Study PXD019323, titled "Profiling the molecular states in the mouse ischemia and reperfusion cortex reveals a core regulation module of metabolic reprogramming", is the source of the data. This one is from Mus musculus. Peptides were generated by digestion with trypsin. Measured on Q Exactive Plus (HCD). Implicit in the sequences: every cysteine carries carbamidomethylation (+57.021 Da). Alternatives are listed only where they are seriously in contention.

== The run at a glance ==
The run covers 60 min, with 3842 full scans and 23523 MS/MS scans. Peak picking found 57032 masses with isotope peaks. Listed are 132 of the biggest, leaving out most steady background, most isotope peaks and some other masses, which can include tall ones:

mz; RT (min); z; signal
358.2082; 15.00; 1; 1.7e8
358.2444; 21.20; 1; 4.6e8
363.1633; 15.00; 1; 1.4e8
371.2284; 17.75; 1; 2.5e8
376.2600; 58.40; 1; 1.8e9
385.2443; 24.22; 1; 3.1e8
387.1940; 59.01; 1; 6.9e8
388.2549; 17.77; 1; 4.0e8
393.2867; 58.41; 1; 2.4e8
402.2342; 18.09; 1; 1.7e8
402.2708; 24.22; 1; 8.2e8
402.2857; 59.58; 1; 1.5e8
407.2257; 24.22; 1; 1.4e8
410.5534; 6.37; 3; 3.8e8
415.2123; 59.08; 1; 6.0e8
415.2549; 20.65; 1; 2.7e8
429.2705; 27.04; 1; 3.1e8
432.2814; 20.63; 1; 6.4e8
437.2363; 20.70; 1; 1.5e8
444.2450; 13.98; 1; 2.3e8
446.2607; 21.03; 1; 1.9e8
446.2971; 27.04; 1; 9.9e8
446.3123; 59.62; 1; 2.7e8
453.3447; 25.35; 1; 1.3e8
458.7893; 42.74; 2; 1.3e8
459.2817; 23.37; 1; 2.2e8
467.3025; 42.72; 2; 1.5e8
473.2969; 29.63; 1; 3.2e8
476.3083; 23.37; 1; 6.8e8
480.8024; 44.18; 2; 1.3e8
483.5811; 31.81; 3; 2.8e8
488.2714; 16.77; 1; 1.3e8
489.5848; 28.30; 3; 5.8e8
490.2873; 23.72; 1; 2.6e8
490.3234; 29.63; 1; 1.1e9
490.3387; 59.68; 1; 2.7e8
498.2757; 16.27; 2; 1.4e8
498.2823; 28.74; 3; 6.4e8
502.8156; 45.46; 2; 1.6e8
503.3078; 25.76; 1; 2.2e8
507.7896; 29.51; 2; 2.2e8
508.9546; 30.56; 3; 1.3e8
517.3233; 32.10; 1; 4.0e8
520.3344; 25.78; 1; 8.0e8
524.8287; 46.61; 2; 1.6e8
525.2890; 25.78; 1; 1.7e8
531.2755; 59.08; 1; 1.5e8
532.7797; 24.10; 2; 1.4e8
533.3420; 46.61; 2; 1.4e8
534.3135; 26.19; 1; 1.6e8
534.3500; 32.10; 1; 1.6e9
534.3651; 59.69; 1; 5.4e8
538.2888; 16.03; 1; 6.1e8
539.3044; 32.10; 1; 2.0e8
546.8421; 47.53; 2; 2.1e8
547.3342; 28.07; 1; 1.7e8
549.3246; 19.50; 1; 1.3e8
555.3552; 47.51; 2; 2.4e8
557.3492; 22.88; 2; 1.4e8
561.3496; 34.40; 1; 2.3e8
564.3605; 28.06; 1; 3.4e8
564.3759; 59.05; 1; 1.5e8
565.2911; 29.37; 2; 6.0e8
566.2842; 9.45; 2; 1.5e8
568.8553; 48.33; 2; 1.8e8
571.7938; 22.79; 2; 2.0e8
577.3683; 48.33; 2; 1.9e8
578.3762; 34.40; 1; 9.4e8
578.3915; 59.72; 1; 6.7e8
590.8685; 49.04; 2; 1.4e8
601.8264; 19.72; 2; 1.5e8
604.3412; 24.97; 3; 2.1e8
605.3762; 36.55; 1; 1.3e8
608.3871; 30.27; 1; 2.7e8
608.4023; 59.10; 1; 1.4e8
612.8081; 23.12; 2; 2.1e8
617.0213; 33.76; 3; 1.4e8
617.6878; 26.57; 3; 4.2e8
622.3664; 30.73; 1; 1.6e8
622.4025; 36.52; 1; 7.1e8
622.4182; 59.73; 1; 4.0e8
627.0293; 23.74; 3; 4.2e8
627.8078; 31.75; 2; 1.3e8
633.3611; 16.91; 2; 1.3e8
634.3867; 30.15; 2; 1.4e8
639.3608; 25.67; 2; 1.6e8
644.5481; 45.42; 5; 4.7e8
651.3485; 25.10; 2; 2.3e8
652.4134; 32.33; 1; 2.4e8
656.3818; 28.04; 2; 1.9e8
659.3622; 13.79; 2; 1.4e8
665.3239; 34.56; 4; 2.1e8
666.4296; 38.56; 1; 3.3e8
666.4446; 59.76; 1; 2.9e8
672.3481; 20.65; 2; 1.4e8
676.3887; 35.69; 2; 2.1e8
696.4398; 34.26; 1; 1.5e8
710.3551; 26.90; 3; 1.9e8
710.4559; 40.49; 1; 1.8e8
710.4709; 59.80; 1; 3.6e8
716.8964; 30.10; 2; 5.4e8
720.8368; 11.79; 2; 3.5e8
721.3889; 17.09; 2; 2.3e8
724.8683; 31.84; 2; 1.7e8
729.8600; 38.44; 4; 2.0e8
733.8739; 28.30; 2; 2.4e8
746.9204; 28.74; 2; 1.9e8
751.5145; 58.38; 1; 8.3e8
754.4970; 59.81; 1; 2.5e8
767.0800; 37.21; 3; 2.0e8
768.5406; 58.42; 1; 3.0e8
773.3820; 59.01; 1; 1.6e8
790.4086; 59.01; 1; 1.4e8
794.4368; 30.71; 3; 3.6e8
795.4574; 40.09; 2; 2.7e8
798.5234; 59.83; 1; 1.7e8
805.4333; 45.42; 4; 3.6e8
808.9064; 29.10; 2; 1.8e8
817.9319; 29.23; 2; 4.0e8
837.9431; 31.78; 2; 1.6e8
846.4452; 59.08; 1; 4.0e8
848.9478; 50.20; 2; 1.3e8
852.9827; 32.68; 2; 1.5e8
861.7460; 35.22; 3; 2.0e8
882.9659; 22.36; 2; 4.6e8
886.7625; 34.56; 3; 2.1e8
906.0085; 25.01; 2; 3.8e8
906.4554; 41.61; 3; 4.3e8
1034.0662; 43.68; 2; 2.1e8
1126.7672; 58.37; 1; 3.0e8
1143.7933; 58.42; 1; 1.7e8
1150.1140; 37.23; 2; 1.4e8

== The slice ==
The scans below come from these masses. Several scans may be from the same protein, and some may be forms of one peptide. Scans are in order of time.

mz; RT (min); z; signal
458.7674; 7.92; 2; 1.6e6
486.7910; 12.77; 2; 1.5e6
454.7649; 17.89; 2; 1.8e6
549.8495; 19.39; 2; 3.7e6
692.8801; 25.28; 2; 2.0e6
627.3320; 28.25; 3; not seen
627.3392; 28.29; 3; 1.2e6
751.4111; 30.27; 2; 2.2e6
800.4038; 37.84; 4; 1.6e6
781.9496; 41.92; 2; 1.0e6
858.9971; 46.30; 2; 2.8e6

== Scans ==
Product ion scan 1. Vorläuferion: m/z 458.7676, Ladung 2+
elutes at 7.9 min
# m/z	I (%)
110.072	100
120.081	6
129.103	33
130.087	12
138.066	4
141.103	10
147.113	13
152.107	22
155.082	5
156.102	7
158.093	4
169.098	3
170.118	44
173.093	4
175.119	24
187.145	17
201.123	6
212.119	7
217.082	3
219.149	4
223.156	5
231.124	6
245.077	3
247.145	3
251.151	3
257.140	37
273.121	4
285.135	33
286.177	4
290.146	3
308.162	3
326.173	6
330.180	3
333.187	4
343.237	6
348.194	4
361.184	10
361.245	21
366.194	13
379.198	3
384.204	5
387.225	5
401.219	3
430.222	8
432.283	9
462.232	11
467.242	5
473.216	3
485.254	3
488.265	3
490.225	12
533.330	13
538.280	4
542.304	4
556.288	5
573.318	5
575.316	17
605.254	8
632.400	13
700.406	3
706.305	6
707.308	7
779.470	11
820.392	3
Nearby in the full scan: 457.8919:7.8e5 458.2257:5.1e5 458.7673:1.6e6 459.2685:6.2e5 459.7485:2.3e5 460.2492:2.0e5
Identified fragments:
ion	m/z
y(1)	147.113
y(2)	361.245
y(3)	432.283
y(4)	533.330
y(5)	632.400
y(6)	779.470
b(2)	285.135
b(3)	384.204
b(4)	485.254
b(5)	556.288
y(1)-H2O	129.103
y(1)-NH3	130.087
y(2)-H2O	343.237
b(3)-H2O	366.194
b(4)-H2O	467.242
b(5)-H2O	538.280
a(2)	257.140
int. TA-H2O	155.082
int. TA	173.093
int. VT	201.123
int. FV-CO	219.149
int. FV	247.145
int. AK(hib)	286.177
int. FVT-H2O	330.180
int. FVT	348.194
int. TAK(hib)	387.225
imm H	110.072
imm F	120.081
Proposed peptides: {"HFVTAK(hib)K": "90%"}

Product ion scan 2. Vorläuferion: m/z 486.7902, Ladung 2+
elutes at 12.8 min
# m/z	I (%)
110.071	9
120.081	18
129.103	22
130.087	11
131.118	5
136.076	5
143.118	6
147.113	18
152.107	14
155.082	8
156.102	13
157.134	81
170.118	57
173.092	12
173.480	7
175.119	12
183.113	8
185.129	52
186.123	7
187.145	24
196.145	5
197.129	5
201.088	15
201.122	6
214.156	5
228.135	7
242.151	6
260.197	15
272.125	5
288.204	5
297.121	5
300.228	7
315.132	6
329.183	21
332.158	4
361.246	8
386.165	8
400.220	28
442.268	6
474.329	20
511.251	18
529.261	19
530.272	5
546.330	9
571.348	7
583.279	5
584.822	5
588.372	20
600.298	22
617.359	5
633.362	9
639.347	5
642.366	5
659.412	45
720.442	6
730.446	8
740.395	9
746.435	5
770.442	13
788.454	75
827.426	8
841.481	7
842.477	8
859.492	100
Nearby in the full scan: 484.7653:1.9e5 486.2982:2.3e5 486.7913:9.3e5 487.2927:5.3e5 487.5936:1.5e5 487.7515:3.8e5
Identified fragments:
ion	m/z
y(1)	147.113
y(2)	260.197
y(3)	474.329
y(4)	588.372
y(5)	659.412
y(6)	788.454
y(7)	859.492
b(2)	185.129
y(1)-H2O	129.103
y(1)-NH3	130.087
y(4)-NH3	571.348
y(6)-H2O	770.442
y(7)-H2O	841.481
a(2)	157.134
int. AE-CO	173.092
int. AE	201.088
int. AEA	272.125
int. EAN-H2O	297.121
int. EAN	315.132
int. NK(hib)	329.183
int. AEAN	386.165
int. ANK(hib)	400.220
int. NK(hib)L	442.268
int. EANK(hib)	529.261
Proposed peptides: {"IAEANK(hib)LK": "90%"}

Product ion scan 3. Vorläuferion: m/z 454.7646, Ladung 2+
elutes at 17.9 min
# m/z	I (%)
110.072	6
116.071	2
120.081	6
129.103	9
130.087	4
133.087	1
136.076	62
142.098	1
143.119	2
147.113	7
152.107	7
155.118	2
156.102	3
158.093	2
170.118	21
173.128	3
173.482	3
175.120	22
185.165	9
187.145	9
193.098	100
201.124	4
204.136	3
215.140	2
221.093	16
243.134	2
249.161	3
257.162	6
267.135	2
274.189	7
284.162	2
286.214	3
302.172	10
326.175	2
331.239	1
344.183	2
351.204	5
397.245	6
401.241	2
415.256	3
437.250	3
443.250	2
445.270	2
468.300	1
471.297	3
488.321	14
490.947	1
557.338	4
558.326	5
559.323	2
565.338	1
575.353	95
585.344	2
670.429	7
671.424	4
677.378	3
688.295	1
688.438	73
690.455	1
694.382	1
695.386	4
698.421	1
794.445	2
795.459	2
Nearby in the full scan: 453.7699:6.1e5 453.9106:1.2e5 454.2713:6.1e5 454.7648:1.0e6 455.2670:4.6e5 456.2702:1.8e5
Identified fragments:
ion	m/z
y(1)	175.120
y(2)	274.189
y(3)	488.321
y(4)	575.353
y(5)	688.438
b(2)	221.093
y(1)-NH3	158.093
y(2)-NH3	257.162
y(3)-NH3	471.297
y(4)-H2O	557.338
y(4)-NH3	558.326
y(5)-H2O	670.429
a(2)	193.098
int. LS-CO	173.128
int. LS	201.124
int. SK(hib)-H2O	284.162
int. SK(hib)	302.172
int. LSK(hib)-H2O	397.245
int. SK(hib)V	401.241
int. LSK(hib)	415.256
imm Y	136.076
Proposed peptides: {"GYLSK(hib)VR": "90%"}

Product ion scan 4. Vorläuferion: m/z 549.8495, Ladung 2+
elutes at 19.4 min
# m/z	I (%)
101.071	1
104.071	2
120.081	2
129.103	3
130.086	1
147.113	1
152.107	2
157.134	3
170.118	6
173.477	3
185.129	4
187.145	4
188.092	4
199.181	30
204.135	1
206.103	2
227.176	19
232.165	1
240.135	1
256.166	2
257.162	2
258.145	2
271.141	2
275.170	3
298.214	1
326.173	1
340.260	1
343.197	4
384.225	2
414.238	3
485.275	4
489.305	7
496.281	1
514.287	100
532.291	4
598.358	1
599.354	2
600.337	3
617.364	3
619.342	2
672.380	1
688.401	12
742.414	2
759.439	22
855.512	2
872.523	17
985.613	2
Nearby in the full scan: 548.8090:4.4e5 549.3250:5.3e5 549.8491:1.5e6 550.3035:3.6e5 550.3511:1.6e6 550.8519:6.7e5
Identified fragments:
ion	m/z
y(1)	147.113
y(2)	275.170
y(3)	489.305
y(4)	617.364
y(5)	688.401
y(6)	759.439
y(7)	872.523
y(8)	985.613
b(2)	227.176
b(3)	340.260
y(1)-H2O	129.103
y(1)-NH3	130.086
y(2)-H2O	257.162
y(2)-NH3	258.145
y(4)-H2O	599.354
y(4)-NH3	600.337
y(6)-NH3	742.414
a(2)	199.181
int. IA-CO	157.134
int. IA	185.129
int. IAA	256.166
int. AAQ	271.141
int. LIA	298.214
int. QK(hib)	343.197
int. IAAQ	384.225
int. AQK(hib)	414.238
int. AAQK(hib)	485.275
imm Q	101.071
Proposed peptides: {"LLIAAQK(hib)QK": "90%"}

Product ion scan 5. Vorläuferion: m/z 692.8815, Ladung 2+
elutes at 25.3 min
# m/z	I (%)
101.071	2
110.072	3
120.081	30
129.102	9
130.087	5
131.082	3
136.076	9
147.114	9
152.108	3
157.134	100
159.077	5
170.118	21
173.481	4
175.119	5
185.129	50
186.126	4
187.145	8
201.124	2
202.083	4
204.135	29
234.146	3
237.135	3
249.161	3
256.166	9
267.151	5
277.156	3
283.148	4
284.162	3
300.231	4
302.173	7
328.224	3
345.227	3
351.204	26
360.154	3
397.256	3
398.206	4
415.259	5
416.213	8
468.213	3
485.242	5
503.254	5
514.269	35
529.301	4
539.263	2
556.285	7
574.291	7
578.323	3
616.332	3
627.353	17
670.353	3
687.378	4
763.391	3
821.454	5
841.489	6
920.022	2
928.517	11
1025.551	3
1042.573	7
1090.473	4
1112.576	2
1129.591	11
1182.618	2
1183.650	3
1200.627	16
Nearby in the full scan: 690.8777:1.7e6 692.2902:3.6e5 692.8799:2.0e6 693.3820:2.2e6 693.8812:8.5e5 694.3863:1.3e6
Identified fragments:
ion	m/z
y(1)	147.114
y(2)	204.135
y(3)	351.204
y(4)	514.269
y(5)	627.353
y(6)	841.489
y(7)	928.517
y(9)	1129.591
y(10)	1200.627
b(2)	185.129
b(3)	256.166
y(1)-H2O	129.102
y(1)-NH3	130.087
y(2)-H2O	186.126
y(9)-NH3	1112.576
y(10)-H2O	1182.618
a(2)	157.134
int. AS-CO	131.082
int. AS	159.077
int. SN	202.083
int. IY-CO	249.161
int. IY	277.156
int. SK(hib)-H2O	284.162
int. K(hib)I-CO	300.231
int. SK(hib)	302.173
int. K(hib)I	328.224
int. ASNS	360.154
int. NSK(hib)-H2O	398.206
int. SK(hib)I	415.259
int. NSK(hib)	416.213
int. NSK(hib)I	529.301
int. SK(hib)IY	578.323
imm F	120.081
imm Y	136.076
Proposed peptides: {"AIASNSK(hib)IYFGK": "90%"}

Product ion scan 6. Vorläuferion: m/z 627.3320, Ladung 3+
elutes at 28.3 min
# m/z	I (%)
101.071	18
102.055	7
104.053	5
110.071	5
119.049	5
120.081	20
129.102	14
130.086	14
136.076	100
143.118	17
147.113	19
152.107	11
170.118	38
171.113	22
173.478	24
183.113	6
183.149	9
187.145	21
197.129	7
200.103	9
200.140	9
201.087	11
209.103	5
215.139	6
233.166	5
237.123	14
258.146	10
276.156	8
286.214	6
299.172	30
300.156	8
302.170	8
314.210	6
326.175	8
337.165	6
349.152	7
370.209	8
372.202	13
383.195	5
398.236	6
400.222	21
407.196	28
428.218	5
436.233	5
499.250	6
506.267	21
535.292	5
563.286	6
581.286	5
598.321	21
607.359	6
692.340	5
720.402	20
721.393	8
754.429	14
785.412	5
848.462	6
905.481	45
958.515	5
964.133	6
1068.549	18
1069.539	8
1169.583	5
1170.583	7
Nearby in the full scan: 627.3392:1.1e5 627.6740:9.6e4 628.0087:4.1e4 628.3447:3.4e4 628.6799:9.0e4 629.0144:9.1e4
Identified fragments:
ion	m/z
y(1)	147.113
y(2)	276.156
y(3)	407.196
y(4)	506.267
y(5)	720.402
y(6)	848.462
y(7)	905.481
y(8)	1068.549
y(9)	1169.583
b(2)	171.113
b(3)	299.172
b(4)	398.236
b(6)	598.321
y(1)-H2O	129.102
y(1)-NH3	130.086
y(2)-H2O	258.146
b(6)-NH3	581.286
a(2)	143.118
int. IT-CO	187.145
int. IT-H2O	197.129
int. AQ	200.103
int. AE	201.087
int. IT	215.139
int. K(hib)V-CO	286.214
int. VAE	300.156
int. K(hib)V	314.210
int. YGQ	349.152
int. AQVA	370.209
int. GQK(hib)	400.222
int. QVAE	428.218
int. YGQK(hib)	563.286
imm Q	101.071
imm E	102.055
imm M	104.053
imm Y	136.076
y(9) isotope	1170.583
Proposed peptides: {"VAQVAEITYGQK(hib)VMEK": "90%"}

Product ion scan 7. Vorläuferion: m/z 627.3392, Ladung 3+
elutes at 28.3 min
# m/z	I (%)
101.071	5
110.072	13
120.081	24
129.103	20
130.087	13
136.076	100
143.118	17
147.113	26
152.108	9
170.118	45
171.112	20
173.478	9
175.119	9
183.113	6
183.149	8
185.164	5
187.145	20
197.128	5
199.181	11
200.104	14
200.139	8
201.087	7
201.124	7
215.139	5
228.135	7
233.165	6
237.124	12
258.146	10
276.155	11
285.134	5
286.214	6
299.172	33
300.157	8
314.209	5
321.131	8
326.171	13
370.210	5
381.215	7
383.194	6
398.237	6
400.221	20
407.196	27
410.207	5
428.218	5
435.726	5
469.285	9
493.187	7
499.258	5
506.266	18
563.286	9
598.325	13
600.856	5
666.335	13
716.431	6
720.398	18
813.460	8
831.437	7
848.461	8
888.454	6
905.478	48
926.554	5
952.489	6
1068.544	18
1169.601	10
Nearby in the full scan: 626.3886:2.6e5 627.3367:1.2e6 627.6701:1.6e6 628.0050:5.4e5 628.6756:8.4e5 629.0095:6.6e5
The same precursor as scan 6 and at about the same time. The peaks in common include scan 6's y(2), y(3), y(4), y(5), y(6), y(7), y(8) and y(9).
Identified fragments:
ion	m/z
y(1)	147.113
y(2)	276.155
y(3)	407.196
y(4)	506.266
y(5)	720.398
y(6)	848.461
y(7)	905.478
y(8)	1068.544
y(9)	1169.601
b(2)	171.112
b(3)	299.172
b(4)	398.237
b(5)	469.285
b(6)	598.325
y(1)-H2O	129.103
y(1)-NH3	130.087
y(2)-H2O	258.146
y(6)-NH3	831.437
y(7)-NH3	888.454
b(4)-NH3	381.215
a(2)	143.118
int. IT-CO	187.145
int. IT-H2O	197.128
int. AQ	200.104
int. QV-CO	200.139
int. AE	201.087
int. IT	215.139
int. QV	228.135
int. K(hib)V-CO	286.214
int. VAE	300.157
int. K(hib)V	314.209
int. AQVA	370.210
int. GQK(hib)	400.221
int. QVAE	428.218
int. YGQK(hib)	563.286
imm Q	101.071
imm Y	136.076
Proposed peptides: {"VAQVAEITYGQK(hib)VMEK": "90%"}

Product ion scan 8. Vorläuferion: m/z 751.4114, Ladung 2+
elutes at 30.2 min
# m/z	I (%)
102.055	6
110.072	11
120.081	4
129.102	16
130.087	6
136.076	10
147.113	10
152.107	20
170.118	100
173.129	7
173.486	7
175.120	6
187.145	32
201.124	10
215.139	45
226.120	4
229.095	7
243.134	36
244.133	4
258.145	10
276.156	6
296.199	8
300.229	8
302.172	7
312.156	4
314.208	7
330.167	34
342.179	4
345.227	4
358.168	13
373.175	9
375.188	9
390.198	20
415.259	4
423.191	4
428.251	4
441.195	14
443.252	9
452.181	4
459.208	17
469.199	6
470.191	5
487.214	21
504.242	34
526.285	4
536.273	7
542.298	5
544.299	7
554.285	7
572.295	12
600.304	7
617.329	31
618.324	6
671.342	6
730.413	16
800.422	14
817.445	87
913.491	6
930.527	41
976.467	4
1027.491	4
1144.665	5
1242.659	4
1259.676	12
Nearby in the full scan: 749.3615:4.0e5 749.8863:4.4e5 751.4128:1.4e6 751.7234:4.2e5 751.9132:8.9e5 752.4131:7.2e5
Identified fragments:
ion	m/z
y(1)	147.113
y(2)	276.156
y(3)	390.198
y(4)	504.242
y(5)	617.329
y(6)	730.413
y(7)	817.445
y(8)	930.527
y(9)	1144.665
y(10)	1259.676
b(2)	243.134
b(3)	358.168
b(4)	572.295
b(7)²⁺	443.252
y(1)-H2O	129.102
y(1)-NH3	130.087
y(2)-H2O	258.145
y(3)-NH3	373.175
y(4)-NH3	487.214
y(5)-NH3	600.304
y(7)-NH3	800.422
y(8)-NH3	913.491
y(10)-NH3	1242.659
b(4)-H2O	554.285
a(2)	215.139
a(3)	330.167
a(4)	544.299
int. IS-CO	173.129
int. IS	201.124
int. NN	229.095
int. ISL-H2O	296.199
int. ISL	314.208
int. LNN	342.179
int. K(hib)IS	415.259
int. SLLN	428.251
int. EDK(hib)	459.208
imm E	102.055
Proposed peptides: {"LEDK(hib)ISLLNNEK": "90%"}

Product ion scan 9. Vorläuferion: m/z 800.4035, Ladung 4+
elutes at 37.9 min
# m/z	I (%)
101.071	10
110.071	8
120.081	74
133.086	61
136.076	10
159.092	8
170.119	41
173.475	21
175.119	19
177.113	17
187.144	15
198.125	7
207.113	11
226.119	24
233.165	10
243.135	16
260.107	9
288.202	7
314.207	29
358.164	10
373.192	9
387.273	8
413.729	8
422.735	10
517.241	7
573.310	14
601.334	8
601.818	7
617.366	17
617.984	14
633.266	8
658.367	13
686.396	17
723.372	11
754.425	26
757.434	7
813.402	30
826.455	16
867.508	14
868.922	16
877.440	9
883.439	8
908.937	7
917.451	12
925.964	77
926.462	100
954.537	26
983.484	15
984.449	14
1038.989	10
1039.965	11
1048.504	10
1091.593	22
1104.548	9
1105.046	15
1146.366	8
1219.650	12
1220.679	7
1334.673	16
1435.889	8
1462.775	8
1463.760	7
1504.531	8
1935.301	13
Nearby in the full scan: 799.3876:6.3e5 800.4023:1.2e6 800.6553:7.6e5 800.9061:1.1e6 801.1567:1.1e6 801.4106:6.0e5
Identified fragments:
ion	m/z
y(1)	175.119
y(2)	288.202
y(3)	387.273
y(5)	617.366
y(6)	754.425
y(7)	867.508
y(8)	954.537
y(9)	1091.593
y(10)	1219.650
y(11)	1334.673
y(13)²⁺	813.402
y(14)²⁺	877.440
y(15)²⁺	925.964
y(16)²⁺	983.484
y(18)²⁺	1104.548
b(2)	314.207
b(4)	573.310
b(5)	686.396
b(6)	757.434
b(7)²⁺	422.735
b(12)²⁺	723.372
b(14)²⁺	868.922
y(10)-H2O²⁺	601.334
y(10)-NH3²⁺	601.818
y(15)-NH3²⁺	917.451
y(17)-H2O²⁺	1038.989
b(7)-H2O	826.455
b(7)-H2O²⁺	413.729
int. PQ-CO	198.125
int. PQ	226.119
int. LE	243.135
int. MQ	260.107
int. LED	358.164
int. MQL	373.192
int. PQYQ	517.241
imm Q	101.071
imm H	110.071
imm F	120.081
imm Y	136.076
y(15)²⁺ isotope	926.462
y(18)²⁺ isotope	1105.046
Proposed peptides: {"VK(hib)MQLASFLEDPQYQDQHSLHTEVIR": "85%"}

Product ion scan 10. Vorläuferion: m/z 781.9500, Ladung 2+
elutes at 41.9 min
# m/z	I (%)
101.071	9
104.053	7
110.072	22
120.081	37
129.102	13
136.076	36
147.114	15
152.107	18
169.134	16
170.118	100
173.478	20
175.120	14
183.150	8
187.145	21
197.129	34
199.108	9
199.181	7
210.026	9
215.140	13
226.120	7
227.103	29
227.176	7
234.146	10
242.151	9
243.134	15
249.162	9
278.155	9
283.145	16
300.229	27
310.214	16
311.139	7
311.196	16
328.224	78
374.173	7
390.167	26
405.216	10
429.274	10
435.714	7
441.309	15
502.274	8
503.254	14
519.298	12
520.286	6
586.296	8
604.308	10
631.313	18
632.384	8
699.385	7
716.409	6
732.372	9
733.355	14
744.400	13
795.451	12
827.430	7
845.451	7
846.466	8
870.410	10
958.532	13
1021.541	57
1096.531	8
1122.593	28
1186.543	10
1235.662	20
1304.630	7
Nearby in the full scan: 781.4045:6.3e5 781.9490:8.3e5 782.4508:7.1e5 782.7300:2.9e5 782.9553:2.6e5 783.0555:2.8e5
Identified fragments:
ion	m/z
y(1)	147.114
y(2)	278.155
y(4)	519.298
y(5)	632.384
y(6)	795.451
y(8)	1021.541
y(9)	1122.593
b(2)	328.224
b(3)	441.309
y(1)-H2O	129.102
y(4)-NH3	502.274
y(11)-H2O²⁺	716.409
b(2)-H2O	310.214
b(2)-NH3	311.196
a(2)	300.229
int. PEY	390.167
int. YLQ	405.216
int. K(hib)LT	429.274
int. PEYL	503.254
int. PEYLQ	631.313
int. PEYLQL	744.400
imm Q	101.071
imm M	104.053
imm Y	136.076
Proposed peptides: {"LK(hib)LTPEYLQLMK": "90%"}

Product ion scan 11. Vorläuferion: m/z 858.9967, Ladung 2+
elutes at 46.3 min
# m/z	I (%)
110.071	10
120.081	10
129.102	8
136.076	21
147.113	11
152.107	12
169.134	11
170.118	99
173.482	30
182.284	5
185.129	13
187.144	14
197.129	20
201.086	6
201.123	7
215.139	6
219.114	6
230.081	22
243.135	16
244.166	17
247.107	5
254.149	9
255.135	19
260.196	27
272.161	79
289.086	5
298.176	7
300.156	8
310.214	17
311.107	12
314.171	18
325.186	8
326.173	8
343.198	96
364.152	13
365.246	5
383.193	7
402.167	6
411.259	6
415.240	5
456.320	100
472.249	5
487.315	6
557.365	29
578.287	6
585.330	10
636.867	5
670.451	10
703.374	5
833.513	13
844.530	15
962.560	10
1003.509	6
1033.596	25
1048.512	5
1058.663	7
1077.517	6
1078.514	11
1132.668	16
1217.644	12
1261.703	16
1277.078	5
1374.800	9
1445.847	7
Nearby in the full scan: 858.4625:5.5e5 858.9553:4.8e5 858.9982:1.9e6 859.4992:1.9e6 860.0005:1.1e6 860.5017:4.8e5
Identified fragments:
ion	m/z
y(1)	147.113
y(2)	260.196
y(4)	456.320
y(5)	557.365
y(6)	670.451
y(7)	833.513
y(8)	962.560
y(9)	1033.596
y(10)	1132.668
y(11)	1261.703
y(12)	1374.800
y(13)	1445.847
b(2)	272.161
b(3)	343.198
b(5)	585.330
y(1)-H2O	129.102
b(2)-H2O	254.149
b(2)-NH3	255.135
b(3)-H2O	325.186
b(3)-NH3	326.173
a(2)	244.166
int. PV-CO	169.134
int. AL	185.129
int. LT-CO	187.144
int. PV	197.129
int. AE	201.086
int. LT	215.139
int. LE	243.135
int. TPV	298.176
int. EVA	300.156
int. PVL	310.214
int. ALE	314.171
int. AEY	364.152
int. LTPV	411.259
imm Y	136.076
Proposed peptides: {"GK(hib)ALEVAEYLTPVLK": "90%"}

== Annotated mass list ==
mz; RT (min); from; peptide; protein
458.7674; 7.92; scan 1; HFVTAK(hib)K; Mfn2
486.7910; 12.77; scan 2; IAEANK(hib)LK; Erlin2
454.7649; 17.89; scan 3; GYLSK(hib)VR; Mfn2
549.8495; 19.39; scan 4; LLIAAQK(hib)QK; Erlin2 (or a close relative)
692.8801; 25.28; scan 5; AIASNSK(hib)IYFGK; Erlin2
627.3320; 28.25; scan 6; VAQVAEITYGQK(hib)VMEK; Erlin2
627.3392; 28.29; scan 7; VAQVAEITYGQK(hib)VMEK; Erlin2
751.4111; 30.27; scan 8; LEDK(hib)ISLLNNEK; Relch
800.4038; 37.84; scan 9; VK(hib)MQLASFLEDPQYQDQHSLHTEVIR; Relch
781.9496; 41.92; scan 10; LK(hib)LTPEYLQLMK; Erlin2
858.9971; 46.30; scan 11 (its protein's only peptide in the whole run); GK(hib)ALEVAEYLTPVLK; Atg3 (rests on one peptide)

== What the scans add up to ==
- Scans 1 and 3: 2 peptides of Mitofusin-2 (Mfn2, Q80U63). These scans cover residues 31-37 and 80-86 of its 757 residues.
- Scans 2, 4, 5, 6, 7 and 10: 5 peptides of Erlin-2 (Erlin2, Q8BFZ9). These scans cover residues 193-201, 221-236, 268-285 and 288-299 of its 340 residues. 1 of the peptides could also come from a close relative.
- Scans 8 and 9: 2 peptides of RAB11-binding protein RELCH (Relch, Q148V7). These scans cover residues 362-373 and 1043-1068 of its 1216 residues.